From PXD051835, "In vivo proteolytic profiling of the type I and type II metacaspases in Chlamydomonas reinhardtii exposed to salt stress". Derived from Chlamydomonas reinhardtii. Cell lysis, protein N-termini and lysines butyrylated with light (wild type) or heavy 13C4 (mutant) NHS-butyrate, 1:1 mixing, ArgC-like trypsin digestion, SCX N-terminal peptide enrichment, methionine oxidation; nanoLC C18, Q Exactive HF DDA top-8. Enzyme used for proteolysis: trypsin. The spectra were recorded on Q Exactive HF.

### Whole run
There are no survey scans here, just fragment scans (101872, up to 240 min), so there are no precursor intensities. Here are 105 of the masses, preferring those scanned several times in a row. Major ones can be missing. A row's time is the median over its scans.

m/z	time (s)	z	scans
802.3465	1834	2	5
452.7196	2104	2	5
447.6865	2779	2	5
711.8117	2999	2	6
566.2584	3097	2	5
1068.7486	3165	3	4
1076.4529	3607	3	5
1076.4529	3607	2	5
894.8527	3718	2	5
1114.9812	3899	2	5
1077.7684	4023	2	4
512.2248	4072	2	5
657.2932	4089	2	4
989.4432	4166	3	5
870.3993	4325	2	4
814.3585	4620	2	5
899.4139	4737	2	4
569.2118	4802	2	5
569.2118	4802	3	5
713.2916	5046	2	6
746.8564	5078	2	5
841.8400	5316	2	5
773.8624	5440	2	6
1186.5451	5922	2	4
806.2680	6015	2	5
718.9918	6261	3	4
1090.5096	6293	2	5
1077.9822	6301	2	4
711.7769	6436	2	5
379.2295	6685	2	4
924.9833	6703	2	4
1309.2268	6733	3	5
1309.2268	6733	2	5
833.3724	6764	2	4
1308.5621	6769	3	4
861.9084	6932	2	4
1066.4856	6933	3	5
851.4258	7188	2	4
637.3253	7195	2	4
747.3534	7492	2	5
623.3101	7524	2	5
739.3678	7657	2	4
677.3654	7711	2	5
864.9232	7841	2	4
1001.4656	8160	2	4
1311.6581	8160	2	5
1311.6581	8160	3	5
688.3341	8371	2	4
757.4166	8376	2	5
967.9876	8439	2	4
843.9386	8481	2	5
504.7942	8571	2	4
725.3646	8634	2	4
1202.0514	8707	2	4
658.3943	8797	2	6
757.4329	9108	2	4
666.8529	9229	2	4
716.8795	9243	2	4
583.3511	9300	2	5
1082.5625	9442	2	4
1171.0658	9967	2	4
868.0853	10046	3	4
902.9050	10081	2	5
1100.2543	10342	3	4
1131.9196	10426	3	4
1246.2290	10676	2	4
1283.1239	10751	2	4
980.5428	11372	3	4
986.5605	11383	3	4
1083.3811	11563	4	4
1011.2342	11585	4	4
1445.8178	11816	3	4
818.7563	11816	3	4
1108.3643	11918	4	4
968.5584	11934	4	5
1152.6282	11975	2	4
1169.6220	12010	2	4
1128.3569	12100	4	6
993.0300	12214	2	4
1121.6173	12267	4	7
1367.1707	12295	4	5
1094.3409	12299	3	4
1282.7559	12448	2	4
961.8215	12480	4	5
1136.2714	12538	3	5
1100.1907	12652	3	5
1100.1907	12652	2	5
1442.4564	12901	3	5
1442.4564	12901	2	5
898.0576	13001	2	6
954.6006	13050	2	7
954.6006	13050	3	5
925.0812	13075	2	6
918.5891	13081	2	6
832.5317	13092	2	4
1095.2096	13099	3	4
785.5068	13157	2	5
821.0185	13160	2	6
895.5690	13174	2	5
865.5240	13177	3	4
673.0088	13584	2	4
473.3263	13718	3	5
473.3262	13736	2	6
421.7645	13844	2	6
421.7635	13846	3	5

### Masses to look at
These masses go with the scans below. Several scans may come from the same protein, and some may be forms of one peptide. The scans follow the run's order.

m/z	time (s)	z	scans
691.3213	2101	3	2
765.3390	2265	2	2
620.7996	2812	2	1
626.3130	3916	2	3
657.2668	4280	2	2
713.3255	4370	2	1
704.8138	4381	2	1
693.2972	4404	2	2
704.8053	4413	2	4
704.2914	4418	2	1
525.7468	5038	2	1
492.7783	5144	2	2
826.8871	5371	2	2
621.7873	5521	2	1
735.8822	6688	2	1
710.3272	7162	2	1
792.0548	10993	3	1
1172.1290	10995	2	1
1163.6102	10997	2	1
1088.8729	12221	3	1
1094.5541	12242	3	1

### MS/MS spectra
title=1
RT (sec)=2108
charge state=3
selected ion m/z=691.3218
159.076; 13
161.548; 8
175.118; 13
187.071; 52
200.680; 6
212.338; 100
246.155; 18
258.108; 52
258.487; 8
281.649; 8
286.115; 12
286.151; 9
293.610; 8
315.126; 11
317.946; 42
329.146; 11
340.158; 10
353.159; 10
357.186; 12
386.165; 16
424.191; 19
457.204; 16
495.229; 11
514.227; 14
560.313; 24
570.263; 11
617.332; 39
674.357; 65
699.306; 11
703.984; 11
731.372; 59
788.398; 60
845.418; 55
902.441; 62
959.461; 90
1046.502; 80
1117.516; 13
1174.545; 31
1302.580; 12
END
Assignment: DAAAGAGGAGAGAGASGGGGGGGGSAVAR
Reliability: 0.99
Annotated peaks: 959.461 = y13, 1046.502 = y14, 674.357 = y8, 902.441 = y12, 788.398 = y10, 731.372 = y9, 845.418 = y11, 187.071 = b2, 258.108 = b3, 617.332 = y7, 1174.545 = y16, 560.313 = y6, 246.155 = y2, 457.204 = b6, 386.165 = b5, 514.227 = b7, 1117.516 = y15, 175.118 = y1, 159.076 = a2, 357.186 = y9-H2O++, 699.306 = b10, 329.146 = b4

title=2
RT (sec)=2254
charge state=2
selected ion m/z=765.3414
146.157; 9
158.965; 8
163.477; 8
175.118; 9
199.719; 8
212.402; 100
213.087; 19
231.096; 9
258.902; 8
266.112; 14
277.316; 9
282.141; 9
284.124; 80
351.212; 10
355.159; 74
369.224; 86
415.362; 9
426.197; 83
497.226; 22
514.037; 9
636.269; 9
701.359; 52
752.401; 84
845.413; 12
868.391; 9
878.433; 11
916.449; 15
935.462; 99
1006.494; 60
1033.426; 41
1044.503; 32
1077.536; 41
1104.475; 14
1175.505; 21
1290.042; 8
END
Assignment: DPAAAAGGS[Phospho]PASQPPR
Reliability: 0.98
Annotated peaks: 935.462 = y10-H3PO4, 369.224 = y3, 752.401 = y7, 426.197 = b5, 284.124 = b3, 355.159 = b4, 1006.494 = y11-H3PO4, 1077.536 = y12-H3PO4, 1033.426 = y10, 497.226 = b6, 1175.505 = y12, 213.087 = b2, 266.112 = b3-H2O, 1104.475 = y11, 878.433 = y9-H3PO4, 351.212 = y3-H2O, 175.118 = y1

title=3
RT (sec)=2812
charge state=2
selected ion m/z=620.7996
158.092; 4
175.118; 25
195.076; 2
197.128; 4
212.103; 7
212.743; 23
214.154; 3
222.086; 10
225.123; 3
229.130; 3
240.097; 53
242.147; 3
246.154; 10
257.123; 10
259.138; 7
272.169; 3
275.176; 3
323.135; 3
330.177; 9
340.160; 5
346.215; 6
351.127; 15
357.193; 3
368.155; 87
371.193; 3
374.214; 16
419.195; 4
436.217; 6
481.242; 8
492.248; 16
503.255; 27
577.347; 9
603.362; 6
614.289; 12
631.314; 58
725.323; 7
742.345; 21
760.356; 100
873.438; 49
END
Assignment: [Gln->pyro-Glu]-QQQLEQEQAR
Reliability: 0.99
Annotated peaks: 760.356 = y6, 368.155 = b3, 631.314 = y5, 240.097 = b2, 873.438 = y7, 503.255 = y4, 175.118 = y1, 742.345 = y6-H2O, 492.248 = y8-H2O++, 374.214 = y3, 351.127 = b3-NH3, 614.289 = y5-NH3, 257.123 = internal QQ, 246.154 = y2, 222.086 = b2-H2O, 481.242 = b4, 212.103 = a2, 340.160 = a3, 158.092 = y1-NH3, 371.193 = internal QLE, 214.154 = internal QL-CO, 229.130 = y2-NH3, 242.147 = internal QL

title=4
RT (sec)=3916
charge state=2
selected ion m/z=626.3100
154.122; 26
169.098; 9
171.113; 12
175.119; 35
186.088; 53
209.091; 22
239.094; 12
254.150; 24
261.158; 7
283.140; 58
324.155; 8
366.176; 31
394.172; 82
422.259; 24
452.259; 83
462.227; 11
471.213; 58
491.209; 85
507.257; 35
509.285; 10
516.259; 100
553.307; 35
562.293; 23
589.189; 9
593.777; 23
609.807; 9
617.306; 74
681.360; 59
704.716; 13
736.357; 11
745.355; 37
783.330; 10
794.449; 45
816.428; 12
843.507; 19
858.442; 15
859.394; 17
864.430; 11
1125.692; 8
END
Assignment: [Gln->pyro-Glu]-QPGQLQTPPM[Oxidation]R
Reliability: 0.99
Annotated peaks: 516.259 = y4, 452.259 = y4-CH4SO, 394.172 = b4, 617.306 = y5, 283.140 = internal PGQ, 794.449 = y7-CH4SO, 745.355 = y6, 553.307 = y5-CH4SO, 507.257 = b5, 175.119 = y1, 366.176 = a4, 209.091 = b2, 858.442 = y7, 736.357 = b7

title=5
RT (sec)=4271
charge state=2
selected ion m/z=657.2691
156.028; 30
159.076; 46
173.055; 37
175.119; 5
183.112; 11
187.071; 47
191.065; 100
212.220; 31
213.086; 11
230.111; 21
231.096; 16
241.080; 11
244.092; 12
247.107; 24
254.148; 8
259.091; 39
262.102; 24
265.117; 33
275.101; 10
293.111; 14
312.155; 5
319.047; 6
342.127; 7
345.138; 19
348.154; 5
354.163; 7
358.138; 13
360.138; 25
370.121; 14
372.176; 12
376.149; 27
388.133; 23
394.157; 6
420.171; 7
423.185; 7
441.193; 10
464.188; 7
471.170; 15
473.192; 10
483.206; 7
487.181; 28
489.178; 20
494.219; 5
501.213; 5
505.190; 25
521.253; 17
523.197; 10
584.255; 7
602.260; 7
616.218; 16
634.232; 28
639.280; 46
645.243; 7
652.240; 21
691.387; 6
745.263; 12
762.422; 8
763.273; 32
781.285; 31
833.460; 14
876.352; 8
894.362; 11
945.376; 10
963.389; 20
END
Assignment: EYTEEELSAADG
Reliability: 0.99
Annotated peaks: 191.065 = y2, 173.055 = y2-H2O, 265.117 = a2, 763.273 = b6-H2O, 781.285 = b6, 634.232 = b5-H2O, 376.149 = b3-H2O, 360.138 = internal TEE, 505.190 = b4-H2O, 262.102 = y3, 388.133 = internal EEE, 230.111 = internal SAA, 652.240 = b5, 489.178 = internal TEEE, 963.389 = b8-H2O, 345.138 = internal SAAD, 293.111 = b2, 370.121 = internal EEE-H2O, 372.176 = internal EEL, 244.092 = y3-H2O, 894.362 = b7, 523.197 = b4, 275.101 = b2-H2O, 876.352 = b7-H2O, 354.163 = internal EEL-H2O, 420.171 = y5, 342.127 = internal TEE-H2O, 394.157 = b3, 501.213 = internal EEEL

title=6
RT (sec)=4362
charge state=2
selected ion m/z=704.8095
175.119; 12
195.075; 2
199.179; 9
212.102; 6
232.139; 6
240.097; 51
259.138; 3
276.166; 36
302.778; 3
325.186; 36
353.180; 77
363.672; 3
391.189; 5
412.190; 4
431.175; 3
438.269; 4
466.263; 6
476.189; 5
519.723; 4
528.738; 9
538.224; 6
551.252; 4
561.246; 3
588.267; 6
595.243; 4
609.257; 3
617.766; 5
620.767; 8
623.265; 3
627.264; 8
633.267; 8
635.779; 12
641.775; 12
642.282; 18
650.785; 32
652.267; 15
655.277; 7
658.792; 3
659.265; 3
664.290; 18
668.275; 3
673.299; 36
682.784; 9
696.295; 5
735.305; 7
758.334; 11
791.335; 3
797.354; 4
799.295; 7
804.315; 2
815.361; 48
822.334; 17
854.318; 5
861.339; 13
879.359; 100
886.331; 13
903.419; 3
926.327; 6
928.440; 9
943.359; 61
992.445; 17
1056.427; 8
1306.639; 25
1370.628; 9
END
Assignment: [Gln->pyro-Glu]-QQLLGSM[Oxidation]NM[Oxidation]DTR
Reliability: 0.99
Annotated peaks: 879.359 = y8-CH4SO, 353.180 = b3, 943.359 = y8, 240.097 = b2, 276.166 = y2, 325.186 = a3, 992.445 = y9-CH4SO, 822.334 = y7-CH4SO, 652.267 = y5, 886.331 = y7, 175.119 = y1, 1056.427 = y9, 735.305 = y6-CH4SO, 799.295 = y6, 466.263 = b4, 212.102 = a2, 926.327 = y8-NH3, 538.224 = y4, 588.267 = y5-CH4SO, 391.189 = y3, 696.295 = p-NH3++, 519.723 = y9-H2O++, 438.269 = a4, 259.138 = y2-NH3

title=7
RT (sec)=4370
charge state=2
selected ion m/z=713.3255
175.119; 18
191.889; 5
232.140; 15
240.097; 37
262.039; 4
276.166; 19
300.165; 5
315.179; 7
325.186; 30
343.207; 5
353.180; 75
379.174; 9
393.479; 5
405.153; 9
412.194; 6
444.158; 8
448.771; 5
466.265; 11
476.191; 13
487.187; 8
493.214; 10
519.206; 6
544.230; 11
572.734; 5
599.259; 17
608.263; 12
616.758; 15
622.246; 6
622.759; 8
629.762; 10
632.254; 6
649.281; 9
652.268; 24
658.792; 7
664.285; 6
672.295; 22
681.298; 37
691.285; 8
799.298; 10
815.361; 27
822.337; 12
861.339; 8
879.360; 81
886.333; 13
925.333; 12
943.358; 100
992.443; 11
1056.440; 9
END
Compared with scan 6, the neutral mass is about 17.03 Da heavier. Shared peaks include that scan's y1, y2, y5, y6, y7, y8 and y9.
Assignment: QQLLGSM[Oxidation]NM[Oxidation]DTR
Reliability: 0.99
Annotated peaks: 943.358 = y8, 879.360 = y8-CH4SO, 353.180 = b3-NH3, 240.097 = b2-NH3, 652.268 = y5, 276.166 = y2, 175.119 = y1, 886.333 = y7, 822.337 = y7-CH4SO, 466.265 = b4-NH3, 992.443 = y9-CH4SO, 799.298 = y6, 1056.440 = y9

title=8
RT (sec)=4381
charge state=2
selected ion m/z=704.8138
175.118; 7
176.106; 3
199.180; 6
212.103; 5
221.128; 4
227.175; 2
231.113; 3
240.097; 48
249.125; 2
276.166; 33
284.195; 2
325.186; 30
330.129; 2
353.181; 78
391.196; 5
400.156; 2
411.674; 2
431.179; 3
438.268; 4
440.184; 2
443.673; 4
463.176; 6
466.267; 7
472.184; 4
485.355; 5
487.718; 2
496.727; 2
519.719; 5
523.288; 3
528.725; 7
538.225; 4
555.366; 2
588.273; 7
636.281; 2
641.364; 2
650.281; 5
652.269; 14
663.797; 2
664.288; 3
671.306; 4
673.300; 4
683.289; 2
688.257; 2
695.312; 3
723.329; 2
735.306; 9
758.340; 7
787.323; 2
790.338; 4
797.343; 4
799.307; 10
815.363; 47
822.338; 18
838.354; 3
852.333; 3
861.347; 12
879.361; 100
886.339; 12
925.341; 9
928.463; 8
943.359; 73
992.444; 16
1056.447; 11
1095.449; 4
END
Same precursor as scan 6 and at about the same time. Recurring here: scan 6's y2, y3, y4, y5, y6, y7, y8 and y9.
Assignment: [Gln->pyro-Glu]-QQLLGSM[Oxidation]NM[Oxidation]DTR
Reliability: 0.99
Annotated peaks: 879.361 = y8-CH4SO, 353.181 = b3, 943.359 = y8, 240.097 = b2, 276.166 = y2, 325.186 = a3, 822.338 = y7-CH4SO, 992.444 = y9-CH4SO, 652.269 = y5, 886.339 = y7, 1056.447 = y9, 799.307 = y6, 925.341 = y8-H2O, 735.306 = y6-CH4SO, 588.273 = y5-CH4SO, 175.118 = y1, 528.725 = y9++, 466.267 = b4, 463.176 = y8-H2O++, 199.180 = internal LL-CO, 391.196 = y3, 212.103 = a2, 519.719 = y9-H2O++, 538.225 = y4, 443.673 = y7++, 472.184 = y8++, 438.268 = a4, 523.288 = b5, 496.727 = y9-CH4SO++, 227.175 = internal LL, 400.156 = y6++, 440.184 = y8-CH4SO++, 411.674 = y7-CH4SO++, 284.195 = internal LLG

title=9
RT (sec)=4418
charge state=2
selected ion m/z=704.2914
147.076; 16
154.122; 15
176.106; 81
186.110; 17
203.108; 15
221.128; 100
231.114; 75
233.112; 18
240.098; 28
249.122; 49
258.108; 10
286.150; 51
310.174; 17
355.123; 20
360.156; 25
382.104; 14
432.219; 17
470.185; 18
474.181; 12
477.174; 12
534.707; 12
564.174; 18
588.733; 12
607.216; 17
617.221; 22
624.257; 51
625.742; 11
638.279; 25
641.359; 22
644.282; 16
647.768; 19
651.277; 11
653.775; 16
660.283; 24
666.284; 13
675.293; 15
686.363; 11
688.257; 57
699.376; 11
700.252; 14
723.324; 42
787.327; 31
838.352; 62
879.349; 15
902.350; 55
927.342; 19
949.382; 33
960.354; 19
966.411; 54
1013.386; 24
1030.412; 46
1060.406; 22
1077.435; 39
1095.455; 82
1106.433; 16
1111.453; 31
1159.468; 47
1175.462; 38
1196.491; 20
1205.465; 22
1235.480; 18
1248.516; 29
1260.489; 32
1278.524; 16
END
Assignment: no peptide assigned

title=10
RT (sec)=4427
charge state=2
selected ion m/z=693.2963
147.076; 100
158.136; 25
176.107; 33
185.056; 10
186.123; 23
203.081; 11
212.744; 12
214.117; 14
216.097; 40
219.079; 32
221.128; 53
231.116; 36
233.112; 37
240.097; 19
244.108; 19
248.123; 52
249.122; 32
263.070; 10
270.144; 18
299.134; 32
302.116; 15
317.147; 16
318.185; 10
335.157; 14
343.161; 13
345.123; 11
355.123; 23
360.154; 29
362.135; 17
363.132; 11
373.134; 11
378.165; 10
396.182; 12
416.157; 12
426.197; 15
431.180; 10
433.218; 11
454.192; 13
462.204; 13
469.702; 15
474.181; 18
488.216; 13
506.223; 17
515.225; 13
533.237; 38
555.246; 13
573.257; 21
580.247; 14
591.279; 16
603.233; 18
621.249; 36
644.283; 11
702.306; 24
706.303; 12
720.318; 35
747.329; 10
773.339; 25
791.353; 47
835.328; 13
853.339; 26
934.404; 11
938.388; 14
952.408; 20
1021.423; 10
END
Assignment: FTEQDVAM[Oxidation]TNVD
Reliability: 0.99
Annotated peaks: 221.128 = a2, 791.353 = b7, 233.112 = y2, 621.249 = b5, 720.318 = b6, 249.122 = b2, 360.154 = b3-H2O, 773.339 = b7-H2O, 702.306 = b6-H2O, 355.123 = internal EQD-H2O, 603.233 = b5-H2O, 474.181 = internal TEQD, 506.223 = b4, 938.388 = b8, 488.216 = b4-H2O, 462.204 = internal M[Oxidation]TNV, 343.161 = internal QDV, 345.123 = internal M[Oxidation]TN-H2O, 363.132 = internal M[Oxidation]TN, 373.134 = internal EQD, 1021.423 = b9-H2O, 378.165 = b3, 431.180 = y4-NH3, 747.329 = y7-H2O

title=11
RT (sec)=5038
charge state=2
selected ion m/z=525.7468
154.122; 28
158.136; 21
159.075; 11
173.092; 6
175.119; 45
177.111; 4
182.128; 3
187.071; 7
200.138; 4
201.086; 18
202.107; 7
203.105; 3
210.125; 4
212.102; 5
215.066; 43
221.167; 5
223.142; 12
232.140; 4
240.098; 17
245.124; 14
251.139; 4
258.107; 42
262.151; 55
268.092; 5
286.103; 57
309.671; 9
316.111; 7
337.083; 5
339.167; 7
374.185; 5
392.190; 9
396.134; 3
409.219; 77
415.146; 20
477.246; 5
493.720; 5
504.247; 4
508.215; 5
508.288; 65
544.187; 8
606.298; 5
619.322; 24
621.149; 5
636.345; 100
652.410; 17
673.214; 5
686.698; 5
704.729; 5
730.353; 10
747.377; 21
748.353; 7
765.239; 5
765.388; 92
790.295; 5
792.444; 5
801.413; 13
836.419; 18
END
Assignment: [Acetyl]-GDAEQVFSR
Reliability: 0.99
Annotated peaks: 636.345 = y5, 765.388 = y6, 409.219 = y3, 508.288 = y4, 286.103 = b3, 262.151 = y2, 175.119 = y1, 215.066 = b2, 258.107 = a3, 619.322 = y5-NH3, 747.377 = y6-H2O, 415.146 = b4, 201.086 = internal AE, 836.419 = y7, 245.124 = y2-NH3, 392.190 = y3-NH3, 309.671 = y5-H2O++, 187.071 = a2, 316.111 = internal DAE, 173.092 = internal AE-CO, 268.092 = b3-H2O, 504.247 = internal EQVF

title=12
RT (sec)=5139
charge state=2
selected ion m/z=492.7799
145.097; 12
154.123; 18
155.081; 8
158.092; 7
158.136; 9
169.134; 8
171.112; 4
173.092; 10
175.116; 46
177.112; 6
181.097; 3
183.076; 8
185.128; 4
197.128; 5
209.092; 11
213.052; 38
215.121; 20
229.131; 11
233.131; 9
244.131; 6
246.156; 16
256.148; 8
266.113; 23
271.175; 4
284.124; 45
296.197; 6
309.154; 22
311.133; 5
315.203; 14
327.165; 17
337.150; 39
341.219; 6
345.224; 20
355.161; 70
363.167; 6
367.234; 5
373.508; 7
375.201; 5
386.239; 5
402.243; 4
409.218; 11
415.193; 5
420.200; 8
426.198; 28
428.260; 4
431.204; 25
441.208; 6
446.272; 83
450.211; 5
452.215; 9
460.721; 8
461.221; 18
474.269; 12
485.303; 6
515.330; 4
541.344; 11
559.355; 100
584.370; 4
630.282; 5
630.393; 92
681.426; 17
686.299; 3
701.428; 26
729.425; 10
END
Assignment: [Gln->pyro-Glu]-QATAALTVAR
Reliability: 0.99
Annotated peaks: 559.355 = y5, 630.393 = y6, 446.272 = y4, 355.161 = b4, 175.116 = y1, 284.124 = b3, 337.150 = b4-H2O, 426.198 = b5, 701.428 = y7, 266.113 = b3-H2O, 345.224 = y3, 327.165 = a4, 246.156 = y2, 145.097 = internal AT-CO, 541.344 = y5-H2O, 229.131 = y2-NH3, 173.092 = internal AT, 155.081 = a2, 183.076 = b2, 158.092 = y1-NH3, 244.131 = internal ATA, 428.260 = y4-H2O, 185.128 = internal AL, 271.175 = y5-H2O++, 171.112 = internal VA

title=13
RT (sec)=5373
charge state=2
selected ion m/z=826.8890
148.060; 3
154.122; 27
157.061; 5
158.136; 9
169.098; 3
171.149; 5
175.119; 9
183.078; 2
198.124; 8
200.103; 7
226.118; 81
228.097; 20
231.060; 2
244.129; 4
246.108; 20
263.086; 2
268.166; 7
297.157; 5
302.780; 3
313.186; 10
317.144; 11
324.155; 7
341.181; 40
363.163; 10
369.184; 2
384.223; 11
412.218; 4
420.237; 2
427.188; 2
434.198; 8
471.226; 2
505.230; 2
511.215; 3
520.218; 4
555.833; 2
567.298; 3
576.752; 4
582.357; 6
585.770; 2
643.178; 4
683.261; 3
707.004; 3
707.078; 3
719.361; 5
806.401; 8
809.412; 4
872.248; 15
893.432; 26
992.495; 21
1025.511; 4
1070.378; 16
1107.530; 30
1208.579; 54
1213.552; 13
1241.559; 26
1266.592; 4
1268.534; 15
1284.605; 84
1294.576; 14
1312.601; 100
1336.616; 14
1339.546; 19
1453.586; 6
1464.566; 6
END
Assignment: no confident match

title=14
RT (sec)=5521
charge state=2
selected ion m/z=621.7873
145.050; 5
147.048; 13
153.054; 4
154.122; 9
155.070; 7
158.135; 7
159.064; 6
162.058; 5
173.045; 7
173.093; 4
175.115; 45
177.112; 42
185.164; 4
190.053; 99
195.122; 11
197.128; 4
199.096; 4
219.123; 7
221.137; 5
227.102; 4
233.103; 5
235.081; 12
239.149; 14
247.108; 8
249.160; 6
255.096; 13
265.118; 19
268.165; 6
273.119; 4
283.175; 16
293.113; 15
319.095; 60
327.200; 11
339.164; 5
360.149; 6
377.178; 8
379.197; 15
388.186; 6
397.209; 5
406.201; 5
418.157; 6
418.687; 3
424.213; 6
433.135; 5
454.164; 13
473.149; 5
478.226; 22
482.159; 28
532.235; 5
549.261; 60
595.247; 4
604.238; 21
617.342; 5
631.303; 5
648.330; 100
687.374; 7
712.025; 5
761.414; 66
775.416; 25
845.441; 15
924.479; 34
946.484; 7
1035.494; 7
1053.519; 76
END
Assignment: [Acetyl]-M[Oxidation]EYIVATSDR
Reliability: 0.99
Annotated peaks: 648.330 = y6, 190.053 = b1, 1053.519 = y9, 761.414 = y7, 319.095 = b2, 549.261 = y5, 924.479 = y8, 482.159 = b3, 478.226 = y4, 265.118 = internal EY-CO, 293.113 = internal EY, 255.096 = b2-CH4SO, 454.164 = a3, 377.178 = y3, 418.157 = b3-CH4SO, 360.149 = y3-NH3, 162.058 = a1, 532.235 = y5-NH3, 631.303 = y6-NH3, 173.093 = internal AT, 273.119 = y2-NH3, 595.247 = b4

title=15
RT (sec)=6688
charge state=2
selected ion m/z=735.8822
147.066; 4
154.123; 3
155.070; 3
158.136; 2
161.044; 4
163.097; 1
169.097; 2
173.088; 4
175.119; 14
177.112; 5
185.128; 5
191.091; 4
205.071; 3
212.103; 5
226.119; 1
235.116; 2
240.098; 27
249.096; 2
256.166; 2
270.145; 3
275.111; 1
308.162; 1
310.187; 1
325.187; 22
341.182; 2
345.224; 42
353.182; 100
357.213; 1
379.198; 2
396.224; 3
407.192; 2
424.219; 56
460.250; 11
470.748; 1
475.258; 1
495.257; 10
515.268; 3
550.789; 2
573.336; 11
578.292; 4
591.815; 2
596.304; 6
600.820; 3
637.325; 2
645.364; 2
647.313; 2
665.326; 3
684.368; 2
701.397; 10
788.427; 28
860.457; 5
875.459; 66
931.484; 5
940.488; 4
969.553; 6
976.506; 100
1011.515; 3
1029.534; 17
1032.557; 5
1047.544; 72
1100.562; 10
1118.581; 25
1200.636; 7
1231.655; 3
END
Assignment: [Gln->pyro-Glu]-QQLAATSSQLDGLR
Reliability: 0.99
Annotated peaks: 353.182 = b3, 976.506 = y9, 1047.544 = y10, 875.459 = y8, 424.219 = b4, 345.224 = y3, 788.427 = y7, 240.098 = b2, 1118.581 = y11, 325.187 = a3, 1029.534 = y10-H2O, 175.119 = y1, 573.336 = y5, 460.250 = y4, 495.257 = b5, 701.397 = y6, 1100.562 = y11-H2O, 596.304 = b6, 185.128 = internal LA, 212.103 = a2, 578.292 = b6-H2O, 1011.515 = b10, 396.224 = a4, 515.268 = y10-H2O++, 665.326 = b7-H2O, 1231.655 = y12, 550.789 = y11-H2O++, 256.166 = internal LAA, 684.368 = y6-NH3, 407.192 = b4-NH3, 357.213 = internal LAAT

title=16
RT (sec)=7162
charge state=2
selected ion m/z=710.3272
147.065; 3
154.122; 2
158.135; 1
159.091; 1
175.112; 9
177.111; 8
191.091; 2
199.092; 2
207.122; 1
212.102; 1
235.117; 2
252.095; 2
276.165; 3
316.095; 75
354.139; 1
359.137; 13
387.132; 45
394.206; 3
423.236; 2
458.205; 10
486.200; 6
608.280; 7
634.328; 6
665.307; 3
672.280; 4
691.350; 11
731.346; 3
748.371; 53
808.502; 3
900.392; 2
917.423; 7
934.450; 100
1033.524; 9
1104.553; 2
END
Assignment: [Gln->pyro-Glu]-QGM[Oxidation]AVWGGPNFTR
Reliability: 0.99
Annotated peaks: 934.450 = y8, 316.095 = b3, 748.371 = y7, 387.132 = b4, 359.137 = a4, 691.350 = y6, 458.205 = a5, 1033.524 = y9, 917.423 = y8-NH3, 608.280 = b6-CH4SO, 634.328 = y5, 486.200 = b5, 672.280 = b6, 276.165 = y2, 731.346 = y7-NH3, 1104.553 = y10, 252.095 = b3-CH4SO, 423.236 = y3, 212.102 = internal PN, 159.091 = imm(W)

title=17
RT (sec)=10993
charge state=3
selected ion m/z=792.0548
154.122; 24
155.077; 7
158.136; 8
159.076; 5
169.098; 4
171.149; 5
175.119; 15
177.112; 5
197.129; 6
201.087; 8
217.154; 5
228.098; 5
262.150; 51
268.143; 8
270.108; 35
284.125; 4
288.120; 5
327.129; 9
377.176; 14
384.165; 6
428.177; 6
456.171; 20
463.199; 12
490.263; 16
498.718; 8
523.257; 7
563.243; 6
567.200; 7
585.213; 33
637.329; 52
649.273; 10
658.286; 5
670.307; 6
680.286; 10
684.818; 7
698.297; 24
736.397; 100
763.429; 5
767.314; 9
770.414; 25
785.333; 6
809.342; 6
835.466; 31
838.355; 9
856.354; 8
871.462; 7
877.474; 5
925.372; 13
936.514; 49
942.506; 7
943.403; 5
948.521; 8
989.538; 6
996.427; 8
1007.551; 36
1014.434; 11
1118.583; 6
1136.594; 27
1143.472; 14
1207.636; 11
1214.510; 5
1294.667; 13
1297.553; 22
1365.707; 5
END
Assignment: [Gln->pyro-Glu]-QLPGDGEELSASAEATVVFLDSR
Reliability: 0.99
Annotated peaks: 736.397 = y6, 637.329 = y5, 262.150 = y2, 936.514 = y8, 1007.551 = y9, 270.108 = internal PGD, 585.213 = internal PGDGEE, 835.466 = y7, 1136.594 = y10, 456.171 = internal PGDGE, 490.263 = y4, 175.119 = y1, 377.176 = y3, 1294.667 = y12, 1207.636 = y11, 680.286 = b7, 327.129 = internal PGDG, 201.087 = internal AE, 989.538 = y9-H2O, 1118.583 = y10-H2O, 197.129 = a2, 159.076 = internal SA, 1365.707 = y13, 288.120 = internal SAE

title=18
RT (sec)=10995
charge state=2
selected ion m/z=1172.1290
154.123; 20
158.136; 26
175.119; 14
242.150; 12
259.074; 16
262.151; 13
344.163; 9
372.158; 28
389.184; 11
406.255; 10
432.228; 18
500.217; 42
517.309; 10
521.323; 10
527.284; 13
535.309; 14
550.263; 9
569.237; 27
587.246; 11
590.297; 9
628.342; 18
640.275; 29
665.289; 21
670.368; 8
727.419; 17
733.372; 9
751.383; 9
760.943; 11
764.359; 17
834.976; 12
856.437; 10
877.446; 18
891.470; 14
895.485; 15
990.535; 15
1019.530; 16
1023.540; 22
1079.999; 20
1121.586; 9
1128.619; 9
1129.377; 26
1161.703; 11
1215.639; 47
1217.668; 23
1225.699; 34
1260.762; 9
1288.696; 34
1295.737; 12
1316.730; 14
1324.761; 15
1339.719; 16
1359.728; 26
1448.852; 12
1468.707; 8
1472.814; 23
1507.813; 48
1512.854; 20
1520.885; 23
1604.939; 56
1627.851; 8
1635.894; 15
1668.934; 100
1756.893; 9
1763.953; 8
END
Assignment: QM[Oxidation]LQSAPVLAGQLLLVDEVM[Oxidation]R
Reliability: 0.99
Annotated peaks: 1668.934 = y15, 1604.939 = y15-CH4SO, 500.217 = b4-NH3, 1288.696 = y11, 372.158 = b3-NH3, 1359.728 = y12, 1472.814 = y13, 665.289 = y5, 877.446 = y7, 764.359 = y6, 259.074 = b2-NH3, 990.535 = y8, 175.119 = y1, 242.150 = internal LAG, 1295.737 = y12-CH4SO, 834.976 = y15++, 587.246 = b5-NH3, 389.184 = b3, 550.263 = y4

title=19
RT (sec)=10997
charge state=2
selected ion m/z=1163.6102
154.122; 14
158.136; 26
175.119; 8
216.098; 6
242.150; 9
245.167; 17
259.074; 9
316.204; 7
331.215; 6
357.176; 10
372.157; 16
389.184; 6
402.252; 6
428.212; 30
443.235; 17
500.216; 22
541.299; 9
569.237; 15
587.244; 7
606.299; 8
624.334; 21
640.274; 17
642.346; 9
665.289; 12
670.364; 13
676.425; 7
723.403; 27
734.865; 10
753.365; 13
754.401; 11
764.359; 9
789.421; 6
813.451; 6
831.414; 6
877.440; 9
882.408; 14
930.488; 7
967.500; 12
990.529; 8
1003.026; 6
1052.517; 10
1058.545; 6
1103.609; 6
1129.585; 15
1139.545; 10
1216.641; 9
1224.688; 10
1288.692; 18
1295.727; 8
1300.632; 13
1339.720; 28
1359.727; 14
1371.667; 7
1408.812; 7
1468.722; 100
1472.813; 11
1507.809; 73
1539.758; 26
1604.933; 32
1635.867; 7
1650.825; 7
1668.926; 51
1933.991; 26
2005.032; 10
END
Compared with scan 18, this peptide measures about 17.04 Da lighter. Shared peaks include scan 18's y5, y6, y7, y8, y11, y12, y13 and y15.
Assignment: [Gln->pyro-Glu]-QM[Oxidation]LQSAPVLAGQLLLVDEVM[Oxidation]R
Reliability: 0.99
Annotated peaks: 1668.926 = y15, 1604.933 = y15-CH4SO, 500.216 = b4, 1288.692 = y11, 640.274 = b6-H2O, 372.157 = b3, 569.237 = b5-H2O, 1359.727 = y12, 665.289 = y5, 967.500 = b9, 1472.813 = y13, 1224.688 = y11-CH4SO, 877.440 = y7, 259.074 = b2, 764.359 = y6, 242.150 = internal LAG, 1295.727 = y12-CH4SO, 175.119 = y1, 990.529 = y8, 587.244 = b5, 1408.812 = y13-CH4SO, 389.184 = internal M[Oxidation]LQ, 1103.609 = y9

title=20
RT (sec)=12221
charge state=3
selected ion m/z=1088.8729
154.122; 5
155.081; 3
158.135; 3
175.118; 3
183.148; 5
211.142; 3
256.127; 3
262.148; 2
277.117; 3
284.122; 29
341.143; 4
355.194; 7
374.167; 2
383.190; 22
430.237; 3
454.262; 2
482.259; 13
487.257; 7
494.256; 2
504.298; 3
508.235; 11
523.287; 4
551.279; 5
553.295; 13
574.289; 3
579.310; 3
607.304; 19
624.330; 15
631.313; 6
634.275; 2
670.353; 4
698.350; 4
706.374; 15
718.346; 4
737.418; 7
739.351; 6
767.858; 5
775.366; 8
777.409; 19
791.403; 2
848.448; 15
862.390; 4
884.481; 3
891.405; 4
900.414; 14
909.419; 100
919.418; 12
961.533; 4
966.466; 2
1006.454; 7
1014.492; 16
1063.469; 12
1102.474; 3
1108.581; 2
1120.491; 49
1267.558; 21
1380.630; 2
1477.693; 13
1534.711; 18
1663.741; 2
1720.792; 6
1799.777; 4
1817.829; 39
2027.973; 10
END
Assignment: [Gln->pyro-Glu]-QIPGEVVAALFEPLPGEGPLFGGSGSGSGSGPASR
Reliability: 0.99
Annotated peaks: 909.419 = y21++, 1120.491 = y14, 1817.829 = y21, 284.122 = internal PGE, 383.190 = internal PGEV, 1267.558 = y15, 777.409 = b8, 607.304 = b6, 1534.711 = y18, 1014.492 = y23++, 848.448 = b9, 706.374 = b7, 900.414 = y21-H2O++, 1477.693 = y17, 553.295 = internal PGEVVA, 482.259 = internal PGEVV, 1063.469 = y13, 919.418 = y11, 508.235 = b5, 2027.973 = y23, 775.366 = y9, 1006.454 = y12, 487.257 = y5, 739.351 = y17++, 631.313 = y7, 1720.792 = y20, 767.858 = y18++, 551.279 = internal PLPGEG, 183.148 = internal IP-CO, 341.143 = internal PGEG, 862.390 = y10, 961.533 = b10, 718.346 = y8, 175.118 = y1, 155.081 = internal PG, 211.142 = internal IP, 256.127 = internal PAS, 430.237 = y4, 1102.474 = y14-H2O, 277.117 = internal FE, 574.289 = y6, 579.310 = a6, 1663.741 = y19, 262.148 = y2, 1108.581 = b11, 1380.630 = y16, 374.167 = internal FEP, 494.256 = internal PLPGE, 634.275 = y15++

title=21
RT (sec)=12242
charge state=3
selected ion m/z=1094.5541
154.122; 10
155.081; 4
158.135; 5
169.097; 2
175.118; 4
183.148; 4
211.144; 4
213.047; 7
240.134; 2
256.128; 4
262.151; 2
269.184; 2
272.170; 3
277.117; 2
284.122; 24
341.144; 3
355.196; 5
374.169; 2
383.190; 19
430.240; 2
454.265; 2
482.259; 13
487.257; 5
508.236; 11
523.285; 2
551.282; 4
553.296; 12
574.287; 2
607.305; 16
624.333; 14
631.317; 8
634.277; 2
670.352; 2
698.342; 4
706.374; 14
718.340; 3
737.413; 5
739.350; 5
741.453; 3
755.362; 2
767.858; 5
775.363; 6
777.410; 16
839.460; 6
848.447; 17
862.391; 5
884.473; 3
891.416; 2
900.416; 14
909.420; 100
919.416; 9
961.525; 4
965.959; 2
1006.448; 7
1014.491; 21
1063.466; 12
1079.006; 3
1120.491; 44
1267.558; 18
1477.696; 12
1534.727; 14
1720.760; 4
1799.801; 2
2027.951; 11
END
Against scan 20, this peptide measures about 17.04 Da heavier. Shared peaks include scan 20's y17, y17++, y18, y18++, y20, y21++, y23 and y23++. Moved by the same mass: scan 20's b6 to 624.333.
Assignment: QIPGEVVAALFEPLPGEGPLFGGSGSGSGSGPASR
Reliability: 0.99
Annotated peaks: 909.420 = y21++, 1120.491 = y14, 284.122 = internal PGE, 1014.491 = y23++, 383.190 = internal PGEV, 1267.558 = y15, 848.447 = b9-NH3, 777.410 = b8-NH3, 607.305 = b6-NH3, 706.374 = b7-NH3, 900.416 = y21-H2O++, 624.333 = b6, 1534.727 = y18, 482.259 = internal PGEVV, 553.296 = internal PGEVVA, 1063.466 = y13, 1477.696 = y17, 2027.951 = y23, 508.236 = b5-NH3, 919.416 = y11, 631.317 = y7, 1006.448 = y12, 775.363 = y9, 739.350 = y17++, 487.257 = y5, 862.391 = y10, 767.858 = y18++, 961.525 = b10-NH3, 551.282 = internal PLPGEG, 175.118 = y1, 1720.760 = y20, 183.148 = internal IP-CO, 256.128 = internal PAS, 155.081 = internal PG, 211.144 = internal IP, 341.144 = internal PGEG, 718.340 = y8, 1079.006 = y24++, 965.959 = y22++, 277.117 = internal FE, 430.240 = y4, 1799.801 = y21-H2O, 574.287 = y6, 634.277 = y15++, 169.097 = internal PA, 262.151 = y2, 374.169 = internal FEP

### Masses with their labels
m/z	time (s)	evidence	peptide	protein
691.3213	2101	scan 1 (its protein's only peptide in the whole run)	DAAAGAGGAGAGAGASGGGGGGGGSAVAR	Arp2/3 complex 41 kDa subunit (A0A2K3CSQ7) (rests on one peptide)
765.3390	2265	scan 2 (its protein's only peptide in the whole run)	DPAAAAGGS[Phospho]PASQPPR	Small acidic protein-like domain-containing protein (A0A2K3D1C1) (rests on one peptide)
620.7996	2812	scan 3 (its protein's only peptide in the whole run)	[Gln->pyro-Glu]-QQQLEQEQAR	PPM-type phosphatase domain-containing protein (A0A2K3E5C0) (rests on one peptide)
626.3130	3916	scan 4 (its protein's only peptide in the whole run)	[Gln->pyro-Glu]-QPGQLQTPPM[Oxidation]R	SET domain-containing protein (A0A2K3CRV2) (rests on one peptide)
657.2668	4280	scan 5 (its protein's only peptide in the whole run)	EYTEEELSAADG	Microtubule-associated protein EB1 (Q84TR5) (rests on one peptide)
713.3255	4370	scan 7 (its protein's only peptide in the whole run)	QQLLGSM[Oxidation]NM[Oxidation]DTR	DHC1B (rests on one peptide)
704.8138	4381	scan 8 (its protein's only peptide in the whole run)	[Gln->pyro-Glu]-QQLLGSM[Oxidation]NM[Oxidation]DTR	DHC1B (rests on one peptide)
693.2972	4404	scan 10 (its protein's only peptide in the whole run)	FTEQDVAM[Oxidation]TNVD	Uncharacterized protein (A8HMG7) (rests on one peptide)
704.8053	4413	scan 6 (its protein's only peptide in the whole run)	[Gln->pyro-Glu]-QQLLGSM[Oxidation]NM[Oxidation]DTR	DHC1B (rests on one peptide)
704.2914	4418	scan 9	unknown	-
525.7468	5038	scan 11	[Acetyl]-GDAEQVFSR	RING-type E3 ubiquitin transferase (A0A2K3DD15)
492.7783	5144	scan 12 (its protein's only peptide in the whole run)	[Gln->pyro-Glu]-QATAALTVAR	VWFA domain-containing protein (A0A2K3D393) (rests on one peptide)
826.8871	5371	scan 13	unknown	-
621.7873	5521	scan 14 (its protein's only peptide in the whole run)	[Acetyl]-M[Oxidation]EYIVATSDR	Uncharacterized protein (A0A2K3CXS3) (rests on one peptide)
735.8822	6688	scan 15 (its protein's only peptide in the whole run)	[Gln->pyro-Glu]-QQLAATSSQLDGLR	CBM20 domain-containing protein (A8J0B1) (rests on one peptide)
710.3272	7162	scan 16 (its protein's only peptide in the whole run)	[Gln->pyro-Glu]-QGM[Oxidation]AVWGGPNFTR	Eukaryotic translation initiation factor 3 subunit B (A8IRV6) (rests on one peptide)
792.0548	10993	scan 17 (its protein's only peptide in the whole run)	[Gln->pyro-Glu]-QLPGDGEELSASAEATVVFLDSR	Uncharacterized protein (A0A2K3DT96) (rests on one peptide)
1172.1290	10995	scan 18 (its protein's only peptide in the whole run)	QM[Oxidation]LQSAPVLAGQLLLVDEVM[Oxidation]R	Uncharacterized protein (A0A2K3DD34) (rests on one peptide)
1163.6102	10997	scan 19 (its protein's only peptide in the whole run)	[Gln->pyro-Glu]-QM[Oxidation]LQSAPVLAGQLLLVDEVM[Oxidation]R	Uncharacterized protein (A0A2K3DD34) (rests on one peptide)
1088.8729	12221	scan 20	[Gln->pyro-Glu]-QIPGEVVAALFEPLPGEGPLFGGSGSGSGSGPASR	3-hydroxyisobutyryl-CoA hydrolase (A8J8Y6)
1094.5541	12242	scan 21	QIPGEVVAALFEPLPGEGPLFGGSGSGSGSGPASR	3-hydroxyisobutyryl-CoA hydrolase (A8J8Y6)